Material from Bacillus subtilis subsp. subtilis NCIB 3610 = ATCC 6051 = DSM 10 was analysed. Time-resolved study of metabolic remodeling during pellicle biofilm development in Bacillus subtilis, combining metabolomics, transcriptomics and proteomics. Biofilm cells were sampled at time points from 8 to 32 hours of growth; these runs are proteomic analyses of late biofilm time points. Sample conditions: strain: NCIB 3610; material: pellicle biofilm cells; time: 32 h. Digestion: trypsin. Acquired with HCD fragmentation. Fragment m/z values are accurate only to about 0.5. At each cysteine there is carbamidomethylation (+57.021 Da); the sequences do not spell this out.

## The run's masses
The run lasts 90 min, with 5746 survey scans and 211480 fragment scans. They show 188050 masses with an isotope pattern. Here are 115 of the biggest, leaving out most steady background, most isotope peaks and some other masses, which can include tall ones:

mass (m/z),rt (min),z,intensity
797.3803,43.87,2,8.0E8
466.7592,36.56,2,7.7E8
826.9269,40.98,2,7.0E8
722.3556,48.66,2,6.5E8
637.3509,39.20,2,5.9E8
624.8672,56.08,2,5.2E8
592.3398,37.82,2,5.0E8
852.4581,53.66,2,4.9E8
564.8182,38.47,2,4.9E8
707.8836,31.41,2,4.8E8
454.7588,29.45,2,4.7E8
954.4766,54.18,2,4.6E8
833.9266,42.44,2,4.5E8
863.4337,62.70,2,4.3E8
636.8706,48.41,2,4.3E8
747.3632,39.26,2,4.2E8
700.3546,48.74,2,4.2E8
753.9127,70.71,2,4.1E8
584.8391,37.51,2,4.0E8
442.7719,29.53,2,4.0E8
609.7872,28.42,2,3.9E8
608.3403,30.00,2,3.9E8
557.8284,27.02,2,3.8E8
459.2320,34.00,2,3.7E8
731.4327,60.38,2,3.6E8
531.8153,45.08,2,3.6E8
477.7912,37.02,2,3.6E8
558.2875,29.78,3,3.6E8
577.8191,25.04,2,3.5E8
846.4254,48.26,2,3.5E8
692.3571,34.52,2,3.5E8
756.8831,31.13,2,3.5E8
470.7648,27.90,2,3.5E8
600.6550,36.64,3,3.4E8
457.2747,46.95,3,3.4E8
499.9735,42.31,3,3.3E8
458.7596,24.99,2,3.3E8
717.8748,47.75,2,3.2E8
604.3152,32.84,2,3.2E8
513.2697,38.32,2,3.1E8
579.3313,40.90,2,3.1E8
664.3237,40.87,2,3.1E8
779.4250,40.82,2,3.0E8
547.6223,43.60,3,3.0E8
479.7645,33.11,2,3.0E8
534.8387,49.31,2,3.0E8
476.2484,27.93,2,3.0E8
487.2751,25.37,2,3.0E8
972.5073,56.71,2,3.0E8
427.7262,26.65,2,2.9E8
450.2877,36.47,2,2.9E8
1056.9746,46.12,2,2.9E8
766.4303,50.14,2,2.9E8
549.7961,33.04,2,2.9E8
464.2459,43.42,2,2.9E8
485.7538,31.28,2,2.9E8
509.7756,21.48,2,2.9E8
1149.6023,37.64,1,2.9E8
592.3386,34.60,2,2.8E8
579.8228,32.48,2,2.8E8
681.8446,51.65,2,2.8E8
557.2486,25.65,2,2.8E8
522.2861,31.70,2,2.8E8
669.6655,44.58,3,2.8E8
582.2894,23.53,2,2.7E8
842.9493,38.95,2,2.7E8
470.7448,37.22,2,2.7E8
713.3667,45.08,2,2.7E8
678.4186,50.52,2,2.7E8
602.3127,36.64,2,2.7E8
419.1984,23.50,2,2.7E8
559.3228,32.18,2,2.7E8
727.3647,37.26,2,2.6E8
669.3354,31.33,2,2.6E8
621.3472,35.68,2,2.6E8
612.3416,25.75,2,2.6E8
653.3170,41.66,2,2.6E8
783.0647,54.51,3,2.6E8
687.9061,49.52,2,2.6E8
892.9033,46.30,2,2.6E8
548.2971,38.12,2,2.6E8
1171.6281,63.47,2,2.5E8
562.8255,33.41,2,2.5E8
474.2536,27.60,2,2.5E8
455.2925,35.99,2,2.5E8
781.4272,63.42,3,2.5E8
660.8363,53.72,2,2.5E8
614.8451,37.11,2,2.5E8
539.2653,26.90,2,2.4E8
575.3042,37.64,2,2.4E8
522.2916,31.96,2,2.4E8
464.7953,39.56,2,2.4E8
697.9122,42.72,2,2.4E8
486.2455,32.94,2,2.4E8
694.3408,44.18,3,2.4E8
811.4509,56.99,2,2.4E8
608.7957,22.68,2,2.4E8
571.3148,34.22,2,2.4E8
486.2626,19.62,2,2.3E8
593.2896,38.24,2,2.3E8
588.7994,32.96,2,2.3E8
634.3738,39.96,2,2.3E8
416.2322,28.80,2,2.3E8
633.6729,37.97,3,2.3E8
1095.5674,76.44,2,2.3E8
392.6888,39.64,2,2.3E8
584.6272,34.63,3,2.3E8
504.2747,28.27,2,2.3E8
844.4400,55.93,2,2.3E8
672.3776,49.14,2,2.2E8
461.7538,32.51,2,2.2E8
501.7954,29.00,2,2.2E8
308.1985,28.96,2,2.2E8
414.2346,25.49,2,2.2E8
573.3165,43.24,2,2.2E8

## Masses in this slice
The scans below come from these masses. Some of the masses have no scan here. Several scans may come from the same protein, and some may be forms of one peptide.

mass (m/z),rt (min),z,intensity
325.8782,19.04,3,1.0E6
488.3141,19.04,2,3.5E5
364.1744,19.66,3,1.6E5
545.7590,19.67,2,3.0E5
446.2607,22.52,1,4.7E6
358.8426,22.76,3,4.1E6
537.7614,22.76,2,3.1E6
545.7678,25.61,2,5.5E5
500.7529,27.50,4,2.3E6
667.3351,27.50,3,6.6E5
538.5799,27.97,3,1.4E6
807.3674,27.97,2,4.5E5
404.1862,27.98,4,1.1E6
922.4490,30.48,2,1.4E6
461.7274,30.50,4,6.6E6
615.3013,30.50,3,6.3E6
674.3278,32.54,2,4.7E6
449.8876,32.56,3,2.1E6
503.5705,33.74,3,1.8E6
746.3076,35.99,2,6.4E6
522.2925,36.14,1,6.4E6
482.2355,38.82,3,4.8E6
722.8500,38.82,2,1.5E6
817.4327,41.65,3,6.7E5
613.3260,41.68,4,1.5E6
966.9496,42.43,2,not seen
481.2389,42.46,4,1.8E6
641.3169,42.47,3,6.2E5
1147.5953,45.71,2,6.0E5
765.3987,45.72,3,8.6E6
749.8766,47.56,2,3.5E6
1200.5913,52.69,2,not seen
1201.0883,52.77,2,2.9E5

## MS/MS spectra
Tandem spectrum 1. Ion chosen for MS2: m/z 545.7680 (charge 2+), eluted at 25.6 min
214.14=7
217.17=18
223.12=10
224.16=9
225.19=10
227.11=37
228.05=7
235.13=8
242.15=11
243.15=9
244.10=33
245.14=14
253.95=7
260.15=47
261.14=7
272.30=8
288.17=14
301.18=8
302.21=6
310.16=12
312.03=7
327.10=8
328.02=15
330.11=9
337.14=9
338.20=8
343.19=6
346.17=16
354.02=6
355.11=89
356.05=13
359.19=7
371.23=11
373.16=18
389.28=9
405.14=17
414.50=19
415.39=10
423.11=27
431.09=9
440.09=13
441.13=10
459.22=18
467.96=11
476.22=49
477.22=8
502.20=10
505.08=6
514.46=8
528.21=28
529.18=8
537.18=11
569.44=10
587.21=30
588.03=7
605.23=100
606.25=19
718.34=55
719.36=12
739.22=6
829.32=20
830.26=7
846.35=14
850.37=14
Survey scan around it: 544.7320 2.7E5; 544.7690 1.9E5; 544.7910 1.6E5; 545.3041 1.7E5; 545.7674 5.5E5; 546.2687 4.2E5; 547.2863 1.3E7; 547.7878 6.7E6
Fragment assignments: 260.15 (y(2)), 389.28 (y(3)), 476.22 (y(4)), 605.23 (y(5)), 718.34 (y(6)), 846.35 (y(7)), 373.16 (b(3)), 242.15 (y(2)-H2O), 371.23 (y(3)-H2O), 459.22 (y(4)-NH3), 227.11 (b(2)-H2O), 355.11 (b(3)-H2O), 587.21 (y(5)-H2O or a(5)), 477.22 (y(4) M+1), 606.25 (y(5) M+1), 719.36 (y(6) M+1)
Best match: EDQIESEIK (confidence 99%)
Source protein: Threonine--tRNA ligase 2 (thrZ, P18256)

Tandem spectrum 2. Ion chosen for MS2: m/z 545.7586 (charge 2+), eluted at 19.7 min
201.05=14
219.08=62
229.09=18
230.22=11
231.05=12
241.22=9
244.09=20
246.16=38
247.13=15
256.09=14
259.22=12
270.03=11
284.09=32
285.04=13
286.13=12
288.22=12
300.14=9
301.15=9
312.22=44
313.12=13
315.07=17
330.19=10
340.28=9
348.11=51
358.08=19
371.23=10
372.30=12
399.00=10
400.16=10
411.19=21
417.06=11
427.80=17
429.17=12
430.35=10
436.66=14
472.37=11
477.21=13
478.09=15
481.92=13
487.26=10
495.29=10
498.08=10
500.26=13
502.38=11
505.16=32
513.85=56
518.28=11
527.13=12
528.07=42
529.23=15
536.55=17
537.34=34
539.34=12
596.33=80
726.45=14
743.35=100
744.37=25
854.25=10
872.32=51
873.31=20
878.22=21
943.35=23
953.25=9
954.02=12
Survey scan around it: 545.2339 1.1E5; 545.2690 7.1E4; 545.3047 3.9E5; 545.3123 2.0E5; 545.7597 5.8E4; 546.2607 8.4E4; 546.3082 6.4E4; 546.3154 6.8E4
Fragment assignments: 312.22 (y(2)), 411.19 (y(3)), 539.34 (y(4)), 596.33 (y(5)), 743.35 (y(6)), 372.30 (y(6)++), 872.32 (y(7)), 436.66 (y(7)++), 943.35 (y(8)), 472.37 (y(8)++), 219.08 (b(2)), 348.11 (b(3)), 495.29 (b(4)), 201.05 (b(2)-H2O), 477.21 (b(4)-H2O), 744.37 (y(6) M+1), 873.31 (y(7) M+1)
Best match: M[+15.9949]AEFGQVHR (confidence 99%)
Source protein: Threonine--tRNA ligase 2 (thrZ, P18256)

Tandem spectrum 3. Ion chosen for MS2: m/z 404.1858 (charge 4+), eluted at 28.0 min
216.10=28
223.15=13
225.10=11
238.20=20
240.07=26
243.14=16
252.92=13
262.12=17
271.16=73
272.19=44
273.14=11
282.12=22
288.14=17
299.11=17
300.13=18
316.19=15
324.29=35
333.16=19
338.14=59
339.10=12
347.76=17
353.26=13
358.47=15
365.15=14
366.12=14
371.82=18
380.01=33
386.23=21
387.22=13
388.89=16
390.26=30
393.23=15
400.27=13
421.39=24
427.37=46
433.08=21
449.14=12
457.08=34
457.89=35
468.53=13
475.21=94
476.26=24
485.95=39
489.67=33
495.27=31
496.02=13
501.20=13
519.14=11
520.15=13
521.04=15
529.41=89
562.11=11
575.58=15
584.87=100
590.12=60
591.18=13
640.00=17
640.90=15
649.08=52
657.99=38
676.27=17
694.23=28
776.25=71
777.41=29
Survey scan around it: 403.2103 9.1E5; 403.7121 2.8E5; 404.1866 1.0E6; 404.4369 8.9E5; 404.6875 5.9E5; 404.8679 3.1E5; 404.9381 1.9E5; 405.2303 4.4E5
Fragment assignments: 338.14 (y(2)), 475.21 (y(3)), 590.12 (y(4)), 776.25 (y(5)), 485.95 (y(7)++), 324.29 (y(7)+++), 529.41 (y(8)++), 657.99 (y(10)++), 300.13 (b(2)), 282.12 (b(2)-H2O), 457.08 (y(6)++ or y(3)-H2O), 476.26 (y(3) M+1), 591.18 (y(4) M+1), 777.41 (y(5) M+1)
Best match: LWEQSGHWDHYR (confidence 99%)
Source protein: Threonine--tRNA ligase 2 (thrZ, P18256)

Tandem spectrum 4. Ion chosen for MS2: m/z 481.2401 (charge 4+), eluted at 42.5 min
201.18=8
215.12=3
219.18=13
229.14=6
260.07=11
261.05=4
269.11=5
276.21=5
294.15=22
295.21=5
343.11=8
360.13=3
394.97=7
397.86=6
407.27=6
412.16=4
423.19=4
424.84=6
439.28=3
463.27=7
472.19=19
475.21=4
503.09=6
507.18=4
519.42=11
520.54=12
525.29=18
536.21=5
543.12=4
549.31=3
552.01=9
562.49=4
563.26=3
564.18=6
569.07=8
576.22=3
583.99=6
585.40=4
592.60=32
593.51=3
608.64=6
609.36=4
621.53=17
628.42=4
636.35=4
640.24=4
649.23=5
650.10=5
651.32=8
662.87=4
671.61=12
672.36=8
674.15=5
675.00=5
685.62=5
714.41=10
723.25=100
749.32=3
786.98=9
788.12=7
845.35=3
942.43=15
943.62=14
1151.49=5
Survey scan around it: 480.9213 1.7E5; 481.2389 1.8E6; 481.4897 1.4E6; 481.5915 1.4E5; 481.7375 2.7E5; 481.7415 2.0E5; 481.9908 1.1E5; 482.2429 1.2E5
Fragment assignments: 294.15 (y(2)), 407.27 (y(3)), 520.54 (y(4)), 651.32 (y(5)), 845.35 (y(7)), 942.43 (y(8)), 472.19 (y(8)++), 552.01 (y(9)++), 723.25 (y(12)++), 786.98 (y(13)++), 525.29 (y(13)+++), 219.18 (b(2)), 636.35 (b(11)++), 276.21 (y(2)-H2O), 201.18 (b(2)-H2O), 592.60 (y(15)+++ or b(15)+++)
Best match: FAMKPMNCPGHMLIFK (confidence 99%)
Source protein: Threonine--tRNA ligase 2 (thrZ, P18256)

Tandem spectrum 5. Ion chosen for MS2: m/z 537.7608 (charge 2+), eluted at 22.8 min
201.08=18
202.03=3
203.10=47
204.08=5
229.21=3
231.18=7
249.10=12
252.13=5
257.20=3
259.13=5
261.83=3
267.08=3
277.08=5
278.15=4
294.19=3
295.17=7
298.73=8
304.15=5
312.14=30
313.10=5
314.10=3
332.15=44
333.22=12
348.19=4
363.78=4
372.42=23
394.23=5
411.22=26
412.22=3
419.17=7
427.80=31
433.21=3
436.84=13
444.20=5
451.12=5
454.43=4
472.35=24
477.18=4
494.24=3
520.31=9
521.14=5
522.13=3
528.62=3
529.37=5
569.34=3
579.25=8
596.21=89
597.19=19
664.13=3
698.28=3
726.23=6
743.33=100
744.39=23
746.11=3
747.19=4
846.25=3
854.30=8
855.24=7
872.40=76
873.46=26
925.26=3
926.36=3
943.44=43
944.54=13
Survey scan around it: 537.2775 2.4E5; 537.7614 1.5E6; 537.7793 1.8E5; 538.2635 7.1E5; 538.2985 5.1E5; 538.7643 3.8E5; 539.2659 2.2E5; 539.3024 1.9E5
Compared with scan 2, the neutral mass is about 16.00 Da lighter. The peaks in common include scan 2's y(3), y(5), y(6), y(6)++, y(7), y(7)++, y(8) and y(8)++. Moved by the same mass: scan 2's b(2) to 203.10, b(3) to 332.15.
Fragment assignments: 312.14 (y(2)), 411.22 (y(3)), 596.21 (y(5)), 743.33 (y(6)), 372.42 (y(6)++), 872.40 (y(7)), 436.84 (y(7)++), 943.44 (y(8)), 472.35 (y(8)++), 203.10 (b(2)), 332.15 (b(3)), 294.19 (y(2)-H2O), 295.17 (y(2)-NH3), 394.23 (y(3)-NH3), 579.25 (y(5)-NH3), 854.30 (y(7)-H2O), 427.80 (y(7)-H2O++), 304.15 (a(3)), 412.22 (y(3) M+1), 597.19 (y(5) M+1), 744.39 (y(6) M+1), 873.46 (y(7) M+1), 944.54 (y(8) M+1)
Best match: MAEFGQVHR (confidence 99%)
Source protein: Threonine--tRNA ligase 2 (thrZ, P18256)

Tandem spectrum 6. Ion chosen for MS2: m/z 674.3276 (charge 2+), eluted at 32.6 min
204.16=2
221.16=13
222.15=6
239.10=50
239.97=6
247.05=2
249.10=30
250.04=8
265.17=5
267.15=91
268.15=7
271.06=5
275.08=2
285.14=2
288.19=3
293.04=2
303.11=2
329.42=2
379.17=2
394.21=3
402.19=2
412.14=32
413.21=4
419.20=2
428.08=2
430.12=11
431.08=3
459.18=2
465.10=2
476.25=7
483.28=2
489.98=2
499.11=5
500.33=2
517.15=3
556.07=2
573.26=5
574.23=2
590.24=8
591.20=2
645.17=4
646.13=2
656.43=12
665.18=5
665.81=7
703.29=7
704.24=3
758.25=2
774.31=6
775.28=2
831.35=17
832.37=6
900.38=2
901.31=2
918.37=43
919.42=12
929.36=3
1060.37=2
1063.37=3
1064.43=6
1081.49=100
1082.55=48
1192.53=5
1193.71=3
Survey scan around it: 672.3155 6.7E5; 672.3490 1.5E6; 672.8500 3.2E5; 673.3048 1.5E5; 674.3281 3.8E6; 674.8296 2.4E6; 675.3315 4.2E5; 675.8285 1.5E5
Fragment assignments: 288.19 (y(2)), 419.20 (y(3)), 476.25 (y(4)), 590.24 (y(5)), 703.29 (y(6)), 774.31 (y(7)), 831.35 (y(8)), 918.37 (y(9)), 1081.49 (y(10)), 267.15 (b(2)), 430.12 (b(3)), 517.15 (b(4)), 645.17 (b(6)), 758.25 (b(7)), 929.36 (b(9)), 1060.37 (b(10)), 271.06 (y(2)-NH3), 573.26 (y(5)-NH3), 900.38 (y(9)-H2O), 1063.37 (y(10)-H2O), 1064.43 (y(10)-NH3), 1192.53 (y(11)-H2O), 249.10 (b(2)-H2O), 412.14 (b(3)-H2O), 499.11 (b(4)-H2O), 556.07 (b(5)-H2O), 239.10 (a(2)), 413.21 (b(3)-H2O M+1), 431.08 (b(3) M+1), 591.20 (y(5) M+1), 704.24 (y(6) M+1), 775.28 (y(7) M+1), 832.37 (y(8) M+1), 901.31 (y(9)-H2O M+1), 919.42 (y(9) M+1), 1082.55 (y(10) M+1), 1193.71 (y(11)-H2O M+1)
Best match: HEYSGALNGMLR (confidence 99%)
Source protein: Threonine--tRNA ligase 2 (thrZ, P18256)

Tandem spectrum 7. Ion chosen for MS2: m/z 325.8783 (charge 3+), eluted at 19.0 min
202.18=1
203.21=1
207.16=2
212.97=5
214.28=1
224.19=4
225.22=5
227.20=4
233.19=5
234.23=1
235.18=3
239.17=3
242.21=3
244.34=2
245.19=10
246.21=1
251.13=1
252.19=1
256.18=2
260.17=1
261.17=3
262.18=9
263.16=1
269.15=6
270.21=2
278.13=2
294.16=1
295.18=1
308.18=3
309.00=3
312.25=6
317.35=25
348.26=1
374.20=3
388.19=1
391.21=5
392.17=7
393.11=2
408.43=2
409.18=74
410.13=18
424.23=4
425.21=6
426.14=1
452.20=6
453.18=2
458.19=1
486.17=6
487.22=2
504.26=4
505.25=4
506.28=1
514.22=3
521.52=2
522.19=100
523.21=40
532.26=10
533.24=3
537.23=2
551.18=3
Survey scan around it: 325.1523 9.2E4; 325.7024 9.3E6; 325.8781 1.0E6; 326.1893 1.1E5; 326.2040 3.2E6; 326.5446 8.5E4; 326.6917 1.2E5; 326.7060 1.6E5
Fragment assignments: 425.21 (y(3)), 452.20 (b(4)), 551.18 (b(5)), 426.14 (y(3) M+1), 453.18 (b(4) M+1)
Best match: VRPVVIHR (confidence 90%)
Source protein: Threonine--tRNA ligase 2 (thrZ, P18256)

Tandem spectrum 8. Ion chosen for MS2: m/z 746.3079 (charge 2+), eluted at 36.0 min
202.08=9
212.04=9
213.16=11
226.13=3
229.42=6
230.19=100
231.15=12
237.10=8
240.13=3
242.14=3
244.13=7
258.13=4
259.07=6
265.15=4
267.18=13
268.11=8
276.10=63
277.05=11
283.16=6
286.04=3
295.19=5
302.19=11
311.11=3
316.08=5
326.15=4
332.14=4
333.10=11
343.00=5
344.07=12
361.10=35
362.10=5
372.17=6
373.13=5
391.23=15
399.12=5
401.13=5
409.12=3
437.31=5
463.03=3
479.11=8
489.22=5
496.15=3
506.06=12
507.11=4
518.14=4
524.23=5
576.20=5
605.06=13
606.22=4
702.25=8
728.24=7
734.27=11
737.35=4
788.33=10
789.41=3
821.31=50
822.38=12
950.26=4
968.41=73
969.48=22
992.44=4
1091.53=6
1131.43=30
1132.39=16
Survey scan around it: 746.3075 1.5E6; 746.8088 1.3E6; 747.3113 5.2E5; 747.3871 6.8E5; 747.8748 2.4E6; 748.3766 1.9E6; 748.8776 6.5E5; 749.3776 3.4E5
Fragment assignments: 276.10 (y(2)), 391.23 (y(3)), 605.06 (y(5)), 734.27 (y(6)), 821.31 (y(7)), 968.41 (y(8)), 1131.43 (y(9)), 230.19 (b(2)), 361.10 (b(3)), 524.23 (b(4)), 258.13 (y(2)-H2O), 259.07 (y(2)-NH3), 489.22 (y(4)-NH3), 212.04 (b(2)-H2O), 343.00 (b(3)-H2O), 344.07 (b(3)-NH3), 202.08 (a(2)), 333.10 (a(3)), 496.15 (a(4)), 506.06 (b(4)-H2O or y(4)), 737.35 (precursor-H2O++), 362.10 (b(3) M+1), 606.22 (y(5) M+1), 822.38 (y(7) M+1), 969.48 (y(8) M+1), 1132.39 (y(9) M+1)
Best match: DNMYFSEVDDTR (confidence 99%)
Source protein: Threonine--tRNA ligase 2 (thrZ, P18256)

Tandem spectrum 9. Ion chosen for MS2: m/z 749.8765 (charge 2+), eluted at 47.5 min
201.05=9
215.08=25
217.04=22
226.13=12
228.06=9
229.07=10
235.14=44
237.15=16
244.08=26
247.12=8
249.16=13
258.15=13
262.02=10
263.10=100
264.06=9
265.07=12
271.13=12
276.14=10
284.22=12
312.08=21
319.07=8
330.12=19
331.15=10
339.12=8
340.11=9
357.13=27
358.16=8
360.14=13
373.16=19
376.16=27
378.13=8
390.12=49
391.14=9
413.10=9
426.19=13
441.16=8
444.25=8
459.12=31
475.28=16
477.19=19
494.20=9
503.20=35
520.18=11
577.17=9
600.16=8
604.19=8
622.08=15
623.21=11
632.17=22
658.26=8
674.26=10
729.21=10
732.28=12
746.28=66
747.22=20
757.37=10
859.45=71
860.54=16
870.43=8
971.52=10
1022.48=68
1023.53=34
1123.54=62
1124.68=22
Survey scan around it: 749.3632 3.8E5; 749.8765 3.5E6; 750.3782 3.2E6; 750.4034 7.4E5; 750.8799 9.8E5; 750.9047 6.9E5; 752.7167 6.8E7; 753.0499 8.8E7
Fragment assignments: 276.14 (y(2)), 390.12 (y(3)), 503.20 (y(4)), 632.17 (y(5)), 746.28 (y(6)), 859.45 (y(7)), 1022.48 (y(8)), 1123.54 (y(9)), 263.10 (b(2)), 376.16 (b(3)), 477.19 (b(4)), 258.15 (y(2)-H2O), 373.16 (y(3)-NH3), 459.12 (b(4)-H2O), 235.14 (a(2)), 391.14 (y(3) M+1), 747.22 (y(6) M+1), 860.54 (y(7) M+1), 1023.53 (y(8) M+1), 1124.68 (y(9) M+1)
Best match: FDLTYINELNEK (confidence 99%)
Source protein: Threonine--tRNA ligase 2 (thrZ, P18256)

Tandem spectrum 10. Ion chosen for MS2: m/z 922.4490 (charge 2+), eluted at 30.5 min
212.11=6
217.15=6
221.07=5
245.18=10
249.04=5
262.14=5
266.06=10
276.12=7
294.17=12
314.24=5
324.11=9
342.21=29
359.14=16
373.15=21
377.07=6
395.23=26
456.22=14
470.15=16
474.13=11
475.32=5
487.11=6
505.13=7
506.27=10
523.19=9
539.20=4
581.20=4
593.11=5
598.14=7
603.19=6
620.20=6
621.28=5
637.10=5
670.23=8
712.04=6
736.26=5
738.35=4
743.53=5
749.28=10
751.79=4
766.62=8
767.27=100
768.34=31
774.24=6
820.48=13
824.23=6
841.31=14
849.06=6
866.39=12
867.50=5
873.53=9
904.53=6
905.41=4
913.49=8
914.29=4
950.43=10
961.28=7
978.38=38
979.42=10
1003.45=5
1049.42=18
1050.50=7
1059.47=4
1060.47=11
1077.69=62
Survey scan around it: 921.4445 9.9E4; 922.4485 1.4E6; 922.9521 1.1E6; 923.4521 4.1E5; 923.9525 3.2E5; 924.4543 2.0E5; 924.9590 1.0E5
Fragment assignments: 294.17 (y(2)), 395.23 (y(3)), 523.19 (y(4)), 670.23 (y(5)), 767.27 (y(6)), 866.39 (y(7)), 1003.45 (y(8)), 751.79 (y(12)++), 820.48 (y(13)++), 342.21 (b(3)), 470.15 (b(4)), 598.14 (b(5)), 841.31 (b(7)), 978.38 (b(8)), 276.12 (y(2)-H2O), 506.27 (y(4)-NH3), 749.28 (y(6)-H2O), 324.11 (b(3)-H2O), 581.20 (b(5)-NH3), 824.23 (b(7)-NH3), 961.28 (b(8)-NH3), 1059.47 (b(9)-H2O), 1060.47 (b(9)-NH3), 314.24 (a(3)), 1049.42 (a(9)), 913.49 (precursor-H2O++), 768.34 (y(6) M+1), 867.50 (y(7) M+1), 979.42 (b(8) M+1)
Best match: FGHQQNEHVPFQTFK (confidence 99%)
Source protein: Threonine--tRNA ligase 2 (thrZ, P18256)

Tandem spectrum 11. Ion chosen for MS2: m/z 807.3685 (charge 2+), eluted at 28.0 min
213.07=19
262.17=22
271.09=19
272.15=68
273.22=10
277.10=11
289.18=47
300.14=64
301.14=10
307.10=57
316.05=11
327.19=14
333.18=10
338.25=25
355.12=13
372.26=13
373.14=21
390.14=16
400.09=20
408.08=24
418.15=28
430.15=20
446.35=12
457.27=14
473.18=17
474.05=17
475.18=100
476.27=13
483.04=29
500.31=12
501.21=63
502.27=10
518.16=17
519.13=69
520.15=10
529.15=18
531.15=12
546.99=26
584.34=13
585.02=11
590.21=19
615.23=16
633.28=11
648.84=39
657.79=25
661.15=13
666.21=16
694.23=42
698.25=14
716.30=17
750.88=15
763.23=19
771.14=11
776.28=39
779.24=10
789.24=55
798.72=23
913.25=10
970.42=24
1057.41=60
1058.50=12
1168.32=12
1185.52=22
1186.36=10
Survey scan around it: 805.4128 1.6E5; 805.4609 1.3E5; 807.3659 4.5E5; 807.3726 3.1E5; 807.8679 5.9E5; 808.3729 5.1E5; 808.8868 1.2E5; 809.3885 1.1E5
The same neutral mass as scan 3, at another charge and at about the same time. Shared peaks include that scan's b(2), y(2), y(3), y(4), y(5) and y(10)++.
Fragment assignments: 338.25 (y(2)), 475.18 (y(3)), 590.21 (y(4)), 776.28 (y(5)), 913.25 (y(6)), 970.42 (y(7)), 1057.41 (y(8)), 1185.52 (y(9)), 657.79 (y(10)++), 750.88 (y(11)++), 300.14 (b(2)), 272.15 (a(2)), 457.27 (y(6)++ or y(3)-H2O), 476.27 (y(3) M+1), 1058.50 (y(8) M+1), 1186.36 (y(9) M+1)
Best match: LWEQSGHWDHYR (confidence 99%)
Source protein: Threonine--tRNA ligase 2 (thrZ, P18256)

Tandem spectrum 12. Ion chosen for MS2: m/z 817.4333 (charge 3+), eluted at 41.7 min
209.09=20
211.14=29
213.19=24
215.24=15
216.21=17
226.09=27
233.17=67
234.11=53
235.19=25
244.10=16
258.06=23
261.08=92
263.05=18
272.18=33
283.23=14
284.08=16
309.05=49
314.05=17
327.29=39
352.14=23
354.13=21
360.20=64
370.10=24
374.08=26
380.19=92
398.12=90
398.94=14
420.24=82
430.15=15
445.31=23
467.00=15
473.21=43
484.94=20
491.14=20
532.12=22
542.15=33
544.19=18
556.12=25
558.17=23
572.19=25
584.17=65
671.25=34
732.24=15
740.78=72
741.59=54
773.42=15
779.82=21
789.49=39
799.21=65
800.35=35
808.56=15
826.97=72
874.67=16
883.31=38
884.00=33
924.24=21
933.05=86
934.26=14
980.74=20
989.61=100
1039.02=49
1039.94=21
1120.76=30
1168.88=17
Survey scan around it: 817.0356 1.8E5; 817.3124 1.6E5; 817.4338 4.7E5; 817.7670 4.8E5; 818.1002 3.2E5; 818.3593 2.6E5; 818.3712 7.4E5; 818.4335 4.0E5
Fragment assignments: 430.15 (y(3)), 544.19 (y(4)), 740.78 (y(12)++), 826.97 (y(14)++), 883.31 (y(15)++), 933.05 (y(16)++), 989.61 (y(17)++), 1039.02 (y(18)++), 1120.76 (y(19)++), 211.14 (b(2)), 374.08 (b(3)), 473.21 (b(4)), 980.74 (y(17)-H2O++), 445.31 (a(4))
Best match: IPYVLVLGDHEEQENAVNVRR (confidence 99%)
Source protein: Threonine--tRNA ligase 2 (thrZ, P18256)

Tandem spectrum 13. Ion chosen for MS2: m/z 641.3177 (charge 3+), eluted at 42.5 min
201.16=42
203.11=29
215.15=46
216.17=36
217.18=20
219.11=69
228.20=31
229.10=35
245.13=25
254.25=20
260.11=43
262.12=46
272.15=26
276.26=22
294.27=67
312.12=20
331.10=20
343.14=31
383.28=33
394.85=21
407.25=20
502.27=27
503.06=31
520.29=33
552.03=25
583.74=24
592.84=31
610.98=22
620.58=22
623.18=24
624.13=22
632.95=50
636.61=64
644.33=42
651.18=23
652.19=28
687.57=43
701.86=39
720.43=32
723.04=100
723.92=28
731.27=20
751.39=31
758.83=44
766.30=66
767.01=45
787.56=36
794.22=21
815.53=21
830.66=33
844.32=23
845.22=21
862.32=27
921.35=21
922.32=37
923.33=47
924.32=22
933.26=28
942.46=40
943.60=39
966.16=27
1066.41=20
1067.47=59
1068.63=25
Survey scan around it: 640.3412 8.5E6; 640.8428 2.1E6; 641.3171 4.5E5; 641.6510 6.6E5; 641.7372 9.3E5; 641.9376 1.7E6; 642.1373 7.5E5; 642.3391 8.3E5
Same neutral mass as scan 4, in a different charge state and at about the same time. Recurring here: that scan's b(11)++, y(2), y(3), y(4), y(5), y(8), y(9)++ and y(12)++.
Fragment assignments: 294.27 (y(2)), 407.25 (y(3)), 520.29 (y(4)), 651.18 (y(5)), 394.85 (y(6)++), 942.46 (y(8)), 552.03 (y(9)++), 723.04 (y(12)++), 219.11 (b(2)), 636.61 (b(11)++), 701.86 (b(12)++), 758.83 (b(13)++), 276.26 (y(2)-H2O), 502.27 (y(4)-H2O)
Best match: FAMKPMNCPGHMLIFK (confidence 99%)
Source protein: Threonine--tRNA ligase 2 (thrZ, P18256)

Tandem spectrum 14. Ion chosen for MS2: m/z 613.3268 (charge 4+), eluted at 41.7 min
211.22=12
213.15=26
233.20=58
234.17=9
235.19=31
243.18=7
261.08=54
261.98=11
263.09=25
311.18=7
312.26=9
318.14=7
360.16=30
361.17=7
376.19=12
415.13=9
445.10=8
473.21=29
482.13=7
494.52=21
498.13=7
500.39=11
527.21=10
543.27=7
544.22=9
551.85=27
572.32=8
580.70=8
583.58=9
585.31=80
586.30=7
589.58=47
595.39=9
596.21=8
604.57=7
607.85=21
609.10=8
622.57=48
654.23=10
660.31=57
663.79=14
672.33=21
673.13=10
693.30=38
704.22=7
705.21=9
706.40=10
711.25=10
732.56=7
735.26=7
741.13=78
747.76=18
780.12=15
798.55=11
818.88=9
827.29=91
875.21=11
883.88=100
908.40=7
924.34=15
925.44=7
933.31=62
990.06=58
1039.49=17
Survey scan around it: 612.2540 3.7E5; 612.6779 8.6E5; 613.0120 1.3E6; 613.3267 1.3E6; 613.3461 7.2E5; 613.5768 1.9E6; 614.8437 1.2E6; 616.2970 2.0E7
The same neutral mass as scan 12, in a different charge state and at about the same time. Shared peaks include scan 12's b(2), b(4), y(4), y(12)++, y(14)++, y(16)++ and y(18)++.
Fragment assignments: 544.22 (y(4)), 543.27 (y(9)++), 607.85 (y(10)++), 672.33 (y(11)++), 741.13 (y(12)++), 494.52 (y(12)+++), 827.29 (y(14)++), 551.85 (y(14)+++), 883.88 (y(15)++), 589.58 (y(15)+++), 933.31 (y(16)++), 622.57 (y(16)+++), 660.31 (y(17)+++), 1039.49 (y(18)++), 693.30 (y(18)+++), 211.22 (b(2)), 473.21 (b(4)), 747.76 (b(13)++ or y(19)+++), 798.55 (b(7) or y(13)++)
Best match: IPYVLVLGDHEEQENAVNVRR (confidence 99%)
Source protein: Threonine--tRNA ligase 2 (thrZ, P18256)

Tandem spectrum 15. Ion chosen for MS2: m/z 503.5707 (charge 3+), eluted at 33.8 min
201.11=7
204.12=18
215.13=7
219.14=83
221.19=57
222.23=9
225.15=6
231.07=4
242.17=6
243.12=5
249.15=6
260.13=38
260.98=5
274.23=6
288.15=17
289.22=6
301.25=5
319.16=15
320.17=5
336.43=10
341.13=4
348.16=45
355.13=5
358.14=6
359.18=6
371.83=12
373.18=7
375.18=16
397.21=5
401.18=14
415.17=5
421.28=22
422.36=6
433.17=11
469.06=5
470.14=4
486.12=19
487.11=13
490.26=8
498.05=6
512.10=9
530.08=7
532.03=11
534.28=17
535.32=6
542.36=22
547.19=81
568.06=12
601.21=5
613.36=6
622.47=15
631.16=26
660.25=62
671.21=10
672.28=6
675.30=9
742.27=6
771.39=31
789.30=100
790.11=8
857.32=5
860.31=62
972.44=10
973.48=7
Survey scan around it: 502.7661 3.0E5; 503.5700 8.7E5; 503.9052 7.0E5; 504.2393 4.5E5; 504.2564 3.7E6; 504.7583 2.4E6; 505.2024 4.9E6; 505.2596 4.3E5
Fragment assignments: 274.23 (y(2)), 421.28 (y(3)), 534.28 (y(4)), 671.21 (y(5)), 336.43 (y(5)++), 371.83 (y(6)++), 857.32 (y(7)), 972.44 (y(8)), 631.16 (y(10)++), 249.15 (b(2)), 231.07 (b(2)-H2O), 375.18 (b(6)-H2O++), 221.19 (a(2)), 422.36 (y(3) M+1), 535.32 (y(4) M+1), 973.48 (y(8) M+1)
Best match: TFCQDDAHIFVR (confidence 99%)
Source protein: Threonine--tRNA ligase 2 (thrZ, P18256)

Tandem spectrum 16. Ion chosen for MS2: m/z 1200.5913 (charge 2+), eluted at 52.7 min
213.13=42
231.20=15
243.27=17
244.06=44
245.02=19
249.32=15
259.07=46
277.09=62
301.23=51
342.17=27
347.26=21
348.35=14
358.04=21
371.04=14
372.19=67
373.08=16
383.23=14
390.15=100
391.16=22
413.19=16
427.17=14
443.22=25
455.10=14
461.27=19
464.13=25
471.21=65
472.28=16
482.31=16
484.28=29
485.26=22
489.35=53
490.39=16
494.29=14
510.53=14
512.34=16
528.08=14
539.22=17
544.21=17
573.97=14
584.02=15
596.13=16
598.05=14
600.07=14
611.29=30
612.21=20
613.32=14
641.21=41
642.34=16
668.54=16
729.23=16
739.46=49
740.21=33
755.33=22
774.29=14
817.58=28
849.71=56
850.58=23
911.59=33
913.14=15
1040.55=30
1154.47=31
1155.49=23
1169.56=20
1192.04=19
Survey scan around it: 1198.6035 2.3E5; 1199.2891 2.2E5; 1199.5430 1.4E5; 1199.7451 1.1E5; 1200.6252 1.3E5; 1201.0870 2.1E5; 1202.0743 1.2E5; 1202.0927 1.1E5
Fragment assignments: 244.06 (y(2)), 301.23 (y(3)), 464.13 (y(4)), 611.29 (y(5)), 739.46 (y(7)), 911.59 (y(9)), 1040.55 (y(10)), 1154.47 (y(11)), 213.13 (b(2)), 342.17 (b(3)), 471.21 (b(4)), 641.21 (b(6)), 443.22 (a(4)), 472.28 (b(4) M+1), 642.34 (b(6) M+1), 1155.49 (y(11) M+1)
Best match: VLEELGLSYEINEGDGAFYGPK (confidence 99%)
Source protein: Threonine--tRNA ligase 2 (thrZ, P18256)

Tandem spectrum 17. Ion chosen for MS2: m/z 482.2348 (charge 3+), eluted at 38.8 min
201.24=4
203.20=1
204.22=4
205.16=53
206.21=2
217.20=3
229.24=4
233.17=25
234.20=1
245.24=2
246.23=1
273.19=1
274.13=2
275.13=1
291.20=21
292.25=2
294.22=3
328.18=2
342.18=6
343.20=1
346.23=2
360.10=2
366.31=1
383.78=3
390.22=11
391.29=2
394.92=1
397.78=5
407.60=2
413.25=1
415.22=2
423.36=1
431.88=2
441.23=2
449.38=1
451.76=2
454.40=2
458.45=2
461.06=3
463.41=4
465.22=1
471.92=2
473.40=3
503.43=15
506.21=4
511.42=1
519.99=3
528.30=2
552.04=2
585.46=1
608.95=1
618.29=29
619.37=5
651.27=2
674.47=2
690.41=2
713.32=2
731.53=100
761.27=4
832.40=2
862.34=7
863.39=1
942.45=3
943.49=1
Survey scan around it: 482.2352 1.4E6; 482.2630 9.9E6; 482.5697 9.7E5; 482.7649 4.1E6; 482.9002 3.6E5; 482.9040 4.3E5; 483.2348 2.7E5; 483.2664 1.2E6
Compared with scan 13, the neutral mass is about 477.25 Da lighter. The peaks in common include that scan's y(2), y(8) and y(9)++. Shifted by that mass, divided by the ion's charge: that scan's b(11)++ to 397.78 (b(7)++ here), b(13)++ to 519.99 (b(9)++ here).
Fragment assignments: 294.22 (y(2)), 204.22 (y(3)++), 942.45 (y(8)), 552.04 (y(9)++), 674.47 (y(11)++), 229.24 (b(2)), 397.78 (b(7)++), 519.99 (b(9)++), 390.22 (y(3)-NH3), 201.24 (a(2)), 503.43 (y(4)-NH3 or b(4)), 391.29 (y(3)-NH3 M+1), 943.49 (y(8) M+1)
Best match: PMNCPGHMLIFK (confidence 90%)
Source protein: Threonine--tRNA ligase 2 (thrZ, P18256)

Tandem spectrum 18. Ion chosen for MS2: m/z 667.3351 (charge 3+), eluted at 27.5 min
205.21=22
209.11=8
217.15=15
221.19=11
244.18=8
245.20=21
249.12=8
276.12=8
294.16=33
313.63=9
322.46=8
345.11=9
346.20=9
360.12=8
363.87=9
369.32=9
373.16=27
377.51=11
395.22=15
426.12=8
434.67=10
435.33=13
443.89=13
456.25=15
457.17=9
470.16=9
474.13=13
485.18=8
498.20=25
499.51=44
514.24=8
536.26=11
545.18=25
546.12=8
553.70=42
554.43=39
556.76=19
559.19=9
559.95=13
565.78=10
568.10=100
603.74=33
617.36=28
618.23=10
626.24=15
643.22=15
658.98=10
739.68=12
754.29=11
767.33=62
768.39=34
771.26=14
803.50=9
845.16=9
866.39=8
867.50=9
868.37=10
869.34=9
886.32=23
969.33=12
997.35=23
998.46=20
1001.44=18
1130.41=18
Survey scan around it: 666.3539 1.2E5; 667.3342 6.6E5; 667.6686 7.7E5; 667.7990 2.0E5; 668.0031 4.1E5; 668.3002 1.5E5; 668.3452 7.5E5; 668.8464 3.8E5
Relative to scan 10, the neutral mass is about 156.10 Da heavier. Recurring here: that scan's y(2), y(3), y(6) and y(7). Shifted by that mass: scan 10's b(3) to 498.20 (b(4) here), b(4) to 626.24 (b(5) here), b(5) to 754.29 (b(6) here), b(7) to 997.35 (b(8) here).
Fragment assignments: 294.16 (y(2)), 395.22 (y(3)), 767.33 (y(6)), 866.39 (y(7)), 498.20 (b(4)), 626.24 (b(5)), 313.63 (b(5)++), 754.29 (b(6)), 868.37 (b(7)), 434.67 (b(7)++), 997.35 (b(8)), 499.51 (b(8)++), 568.10 (b(9)++), 617.36 (b(10)++), 803.50 (b(13)++), 470.16 (a(4)), 276.12 (a(2) or y(2)-H2O), 768.39 (y(6) M+1)
Best match: RFGHQQNEHVPFQTFK (confidence 99%)
Source protein: Threonine--tRNA ligase 2 (thrZ, P18256)

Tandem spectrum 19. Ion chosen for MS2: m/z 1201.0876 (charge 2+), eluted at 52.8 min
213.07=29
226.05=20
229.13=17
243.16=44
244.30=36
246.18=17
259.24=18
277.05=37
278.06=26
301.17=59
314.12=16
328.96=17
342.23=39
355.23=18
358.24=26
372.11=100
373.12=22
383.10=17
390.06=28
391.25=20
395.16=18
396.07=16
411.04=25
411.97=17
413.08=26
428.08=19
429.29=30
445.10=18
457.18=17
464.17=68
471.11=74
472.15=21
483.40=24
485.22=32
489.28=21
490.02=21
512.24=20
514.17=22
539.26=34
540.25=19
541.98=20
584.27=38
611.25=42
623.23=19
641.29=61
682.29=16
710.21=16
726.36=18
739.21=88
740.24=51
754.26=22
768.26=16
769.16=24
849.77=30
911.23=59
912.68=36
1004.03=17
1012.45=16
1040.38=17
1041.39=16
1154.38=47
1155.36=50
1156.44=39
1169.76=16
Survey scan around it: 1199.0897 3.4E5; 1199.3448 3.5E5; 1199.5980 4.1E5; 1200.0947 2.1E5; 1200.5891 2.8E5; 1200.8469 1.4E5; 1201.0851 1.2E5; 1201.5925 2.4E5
Fragment assignments: 301.17 (y(3)), 464.17 (y(4)), 611.25 (y(5)), 682.29 (y(6)), 739.21 (y(7)), 911.23 (y(9)), 1040.38 (y(10)), 1154.38 (y(11)), 213.07 (b(2)), 342.23 (b(3)), 471.11 (b(4)), 584.27 (b(5)), 641.29 (b(6)), 754.26 (b(7)), 226.05 (y(2)-H2O), 623.23 (b(6)-H2O), 314.12 (a(3)), 726.36 (a(7)), 472.15 (b(4) M+1), 740.24 (y(7) M+1)
Best match: VLEELGLSYEINEGDGAFYGPK selected as M+1 (confidence 98%)
Source protein: Threonine--tRNA ligase 2 (thrZ, P18256)

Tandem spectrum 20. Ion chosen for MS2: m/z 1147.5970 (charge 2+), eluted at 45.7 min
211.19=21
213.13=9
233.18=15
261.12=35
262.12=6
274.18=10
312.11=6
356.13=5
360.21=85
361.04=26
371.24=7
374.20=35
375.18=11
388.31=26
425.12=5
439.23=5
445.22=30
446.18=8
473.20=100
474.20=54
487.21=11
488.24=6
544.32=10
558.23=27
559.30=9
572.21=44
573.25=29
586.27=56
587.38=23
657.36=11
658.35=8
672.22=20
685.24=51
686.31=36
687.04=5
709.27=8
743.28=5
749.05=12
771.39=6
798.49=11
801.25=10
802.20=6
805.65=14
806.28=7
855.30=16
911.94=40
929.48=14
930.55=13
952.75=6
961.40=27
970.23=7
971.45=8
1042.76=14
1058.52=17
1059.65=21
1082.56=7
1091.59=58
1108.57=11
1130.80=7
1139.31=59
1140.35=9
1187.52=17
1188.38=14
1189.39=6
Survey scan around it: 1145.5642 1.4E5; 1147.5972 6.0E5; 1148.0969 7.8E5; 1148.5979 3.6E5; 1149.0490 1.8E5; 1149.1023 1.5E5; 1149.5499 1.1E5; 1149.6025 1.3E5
Relative to scan 12, this peptide measures about 156.10 Da lighter. Recurring here: that scan's b(2), b(3) and b(4). Moved by the same mass, divided by the ion's charge: scan 12's y(3) to 274.18 (y(2) here), y(4) to 388.31 (y(3) here), y(14)++ to 749.05 (y(13)++ here), y(15)++ to 805.65 (y(14)++ here), y(17)++ to 911.94 (y(16)++ here).
Fragment assignments: 274.18 (y(2)), 388.31 (y(3)), 487.21 (y(4)), 558.23 (y(5)), 672.22 (y(6)), 801.25 (y(7)), 929.48 (y(8)), 1058.52 (y(9)), 1187.52 (y(10)), 749.05 (y(13)++), 805.65 (y(14)++), 911.94 (y(16)++), 1042.76 (y(18)++), 211.19 (b(2)), 374.20 (b(3)), 473.20 (b(4)), 586.27 (b(5)), 685.24 (b(6)), 798.49 (b(7)), 371.24 (y(3)-NH3), 356.13 (b(3)-H2O), 445.22 (a(4)), 657.36 (a(6)), 855.30 (b(8) or y(15)++), 375.18 (b(3) M+1), 559.30 (y(5) M+1), 587.38 (b(5) M+1), 802.20 (y(7) M+1), 1188.38 (y(10) M+1)
Best match: IPYVLVLGDHEEQENAVNVR (confidence 99%)
Source protein: Threonine--tRNA ligase 2 (thrZ, P18256)

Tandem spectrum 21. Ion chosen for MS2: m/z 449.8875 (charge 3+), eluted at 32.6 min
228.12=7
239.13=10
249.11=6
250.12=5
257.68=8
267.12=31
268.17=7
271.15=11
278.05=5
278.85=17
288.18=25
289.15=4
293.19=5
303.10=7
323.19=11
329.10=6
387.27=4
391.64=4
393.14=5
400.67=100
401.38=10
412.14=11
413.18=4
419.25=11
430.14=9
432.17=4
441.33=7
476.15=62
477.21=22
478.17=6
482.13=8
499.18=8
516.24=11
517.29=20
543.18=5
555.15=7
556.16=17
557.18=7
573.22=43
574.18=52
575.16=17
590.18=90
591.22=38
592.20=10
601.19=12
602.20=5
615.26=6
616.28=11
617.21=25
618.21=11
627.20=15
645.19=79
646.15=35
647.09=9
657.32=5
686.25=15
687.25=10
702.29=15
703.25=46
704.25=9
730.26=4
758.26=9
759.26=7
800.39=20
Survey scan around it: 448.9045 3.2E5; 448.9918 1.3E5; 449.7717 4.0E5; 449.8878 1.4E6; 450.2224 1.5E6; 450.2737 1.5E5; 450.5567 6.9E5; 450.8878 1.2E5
Same neutral mass as scan 6, at another charge and at about the same time. Recurring here: that scan's b(4), b(6), b(7), y(2), y(3), y(4), y(5) and y(6).
Fragment assignments: 288.18 (y(2)), 419.25 (y(3)), 476.15 (y(4)), 590.18 (y(5)), 703.25 (y(6)), 267.12 (b(2)), 430.14 (b(3)), 517.29 (b(4)), 574.18 (b(5)), 645.19 (b(6)), 323.19 (b(6)++), 758.26 (b(7)), 271.15 (y(2)-NH3), 249.11 (b(2)-H2O), 412.14 (b(3)-H2O), 499.18 (b(4)-H2O), 556.16 (b(5)-H2O), 627.20 (b(6)-H2O), 239.13 (a(2) or y(4)++), 413.18 (b(3)-H2O M+1), 477.21 (y(4) M+1), 557.18 (b(5)-H2O M+1), 575.16 (b(5) M+1), 591.22 (y(5) M+1), 646.15 (b(6) M+1), 704.25 (y(6) M+1)
Best match: HEYSGALNGMLR (confidence 99%)
Source protein: Threonine--tRNA ligase 2 (thrZ, P18256)

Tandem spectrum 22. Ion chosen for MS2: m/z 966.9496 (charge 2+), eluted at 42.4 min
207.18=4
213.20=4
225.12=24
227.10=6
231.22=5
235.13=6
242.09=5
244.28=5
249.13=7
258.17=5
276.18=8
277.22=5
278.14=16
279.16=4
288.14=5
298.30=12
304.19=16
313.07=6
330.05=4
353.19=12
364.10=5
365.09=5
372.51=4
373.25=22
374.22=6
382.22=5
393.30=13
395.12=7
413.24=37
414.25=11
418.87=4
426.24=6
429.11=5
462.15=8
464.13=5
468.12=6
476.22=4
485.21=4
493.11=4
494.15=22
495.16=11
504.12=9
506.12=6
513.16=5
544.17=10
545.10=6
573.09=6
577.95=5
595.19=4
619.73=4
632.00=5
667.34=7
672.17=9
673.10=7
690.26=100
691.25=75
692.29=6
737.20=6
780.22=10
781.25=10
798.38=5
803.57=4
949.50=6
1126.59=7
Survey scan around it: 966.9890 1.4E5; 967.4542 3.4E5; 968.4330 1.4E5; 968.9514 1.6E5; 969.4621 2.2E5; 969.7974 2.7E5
Fragment assignments: 276.18 (y(2)), 373.25 (y(3)), 225.12 (b(2)), 353.19 (b(3)), 513.16 (b(4)), 798.38 (b(7)), 258.17 (y(2)-H2O), 207.18 (b(2)-H2O), 667.34 (b(6)-H2O), 780.22 (b(7)-H2O), 485.21 (a(4)), 1126.59 (a(10)), 504.12 (y(4) or y(8)++), 374.22 (y(3) M+1)
Best match: SHQCATIQLDFQMPEK (confidence 99%)
Source protein: Threonine--tRNA ligase 2 (thrZ, P18256)

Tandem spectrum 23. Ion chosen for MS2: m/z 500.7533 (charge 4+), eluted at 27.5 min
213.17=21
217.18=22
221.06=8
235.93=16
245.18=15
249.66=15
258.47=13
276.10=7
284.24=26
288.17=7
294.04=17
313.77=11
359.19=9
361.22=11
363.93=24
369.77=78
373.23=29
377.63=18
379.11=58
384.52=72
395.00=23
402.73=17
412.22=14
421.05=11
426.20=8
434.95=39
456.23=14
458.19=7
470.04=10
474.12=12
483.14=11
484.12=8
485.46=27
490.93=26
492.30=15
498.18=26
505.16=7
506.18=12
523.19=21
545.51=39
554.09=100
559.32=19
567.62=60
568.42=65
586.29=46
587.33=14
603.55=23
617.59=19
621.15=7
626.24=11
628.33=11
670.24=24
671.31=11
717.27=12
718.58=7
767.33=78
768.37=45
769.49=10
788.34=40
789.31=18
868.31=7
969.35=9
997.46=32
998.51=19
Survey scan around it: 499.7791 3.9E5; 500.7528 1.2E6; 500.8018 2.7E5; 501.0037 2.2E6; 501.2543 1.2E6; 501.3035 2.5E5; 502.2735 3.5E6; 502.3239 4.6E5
The same neutral mass as scan 18, in a different charge state and at about the same time. The peaks in common include scan 18's b(5), b(5)++, b(7), b(7)++, b(8), b(9)++, y(2) and y(6).
Fragment assignments: 294.04 (y(2)), 523.19 (y(4)), 670.24 (y(5)), 767.33 (y(6)), 361.22 (b(3)), 498.18 (b(4)), 249.66 (b(4)++), 626.24 (b(5)), 313.77 (b(5)++), 377.63 (b(6)++), 868.31 (b(7)), 434.95 (b(7)++), 997.46 (b(8)), 567.62 (b(9)++), 379.11 (b(9)+++), 505.16 (y(4)-H2O), 506.18 (y(4)-NH3), 671.31 (y(5) M+1), 768.37 (y(6) M+1), 998.51 (b(8) M+1)
Best match: RFGHQQNEHVPFQTFK (confidence 99%)
Source protein: Threonine--tRNA ligase 2 (thrZ, P18256)

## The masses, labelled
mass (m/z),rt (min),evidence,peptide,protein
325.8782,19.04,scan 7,VRPVVIHR,thrZ
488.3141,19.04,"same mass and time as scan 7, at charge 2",VRPVVIHR,thrZ
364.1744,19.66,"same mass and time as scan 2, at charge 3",M[+15.9949]AEFGQVHR,thrZ
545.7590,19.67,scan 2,M[+15.9949]AEFGQVHR,thrZ
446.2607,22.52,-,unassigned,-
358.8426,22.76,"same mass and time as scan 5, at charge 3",MAEFGQVHR,thrZ
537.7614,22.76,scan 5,MAEFGQVHR,thrZ
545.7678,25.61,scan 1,EDQIESEIK,thrZ
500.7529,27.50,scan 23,RFGHQQNEHVPFQTFK,thrZ
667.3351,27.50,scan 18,RFGHQQNEHVPFQTFK,thrZ
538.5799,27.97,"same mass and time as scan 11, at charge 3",LWEQSGHWDHYR,thrZ
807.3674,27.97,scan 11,LWEQSGHWDHYR,thrZ
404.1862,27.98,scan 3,LWEQSGHWDHYR,thrZ
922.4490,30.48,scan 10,FGHQQNEHVPFQTFK,thrZ
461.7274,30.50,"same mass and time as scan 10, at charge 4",FGHQQNEHVPFQTFK,thrZ
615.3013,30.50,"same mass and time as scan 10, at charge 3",FGHQQNEHVPFQTFK,thrZ
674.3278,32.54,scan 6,HEYSGALNGMLR,thrZ
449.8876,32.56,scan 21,HEYSGALNGMLR,thrZ
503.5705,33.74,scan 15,TFCQDDAHIFVR,thrZ
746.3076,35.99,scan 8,DNMYFSEVDDTR,thrZ
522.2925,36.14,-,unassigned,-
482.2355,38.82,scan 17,PMNCPGHMLIFK,thrZ
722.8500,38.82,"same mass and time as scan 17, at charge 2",PMNCPGHMLIFK,thrZ
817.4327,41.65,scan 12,IPYVLVLGDHEEQENAVNVRR,thrZ
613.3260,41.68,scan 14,IPYVLVLGDHEEQENAVNVRR,thrZ
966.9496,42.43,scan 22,SHQCATIQLDFQMPEK,thrZ
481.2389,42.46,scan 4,FAMKPMNCPGHMLIFK,thrZ
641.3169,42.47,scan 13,FAMKPMNCPGHMLIFK,thrZ
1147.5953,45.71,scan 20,IPYVLVLGDHEEQENAVNVR,thrZ
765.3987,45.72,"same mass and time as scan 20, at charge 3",IPYVLVLGDHEEQENAVNVR,thrZ
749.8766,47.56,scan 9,FDLTYINELNEK,thrZ
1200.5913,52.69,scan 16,VLEELGLSYEINEGDGAFYGPK,thrZ
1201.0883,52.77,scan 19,VLEELGLSYEINEGDGAFYGPK selected as M+1,thrZ

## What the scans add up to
- Scans 1, 2, 3, 4, 5, 6, 7, 8, 9, 10, 11, 12, 13, 14, 15, 16, 17, 18, 19, 20, 21, 22 and 23: 16 peptides of Threonine--tRNA ligase 2 (thrZ, P18256). These scans cover residues 305-344, 357-377, 380-400, 445-466, 478-513 and 591-626 of its 638 residues.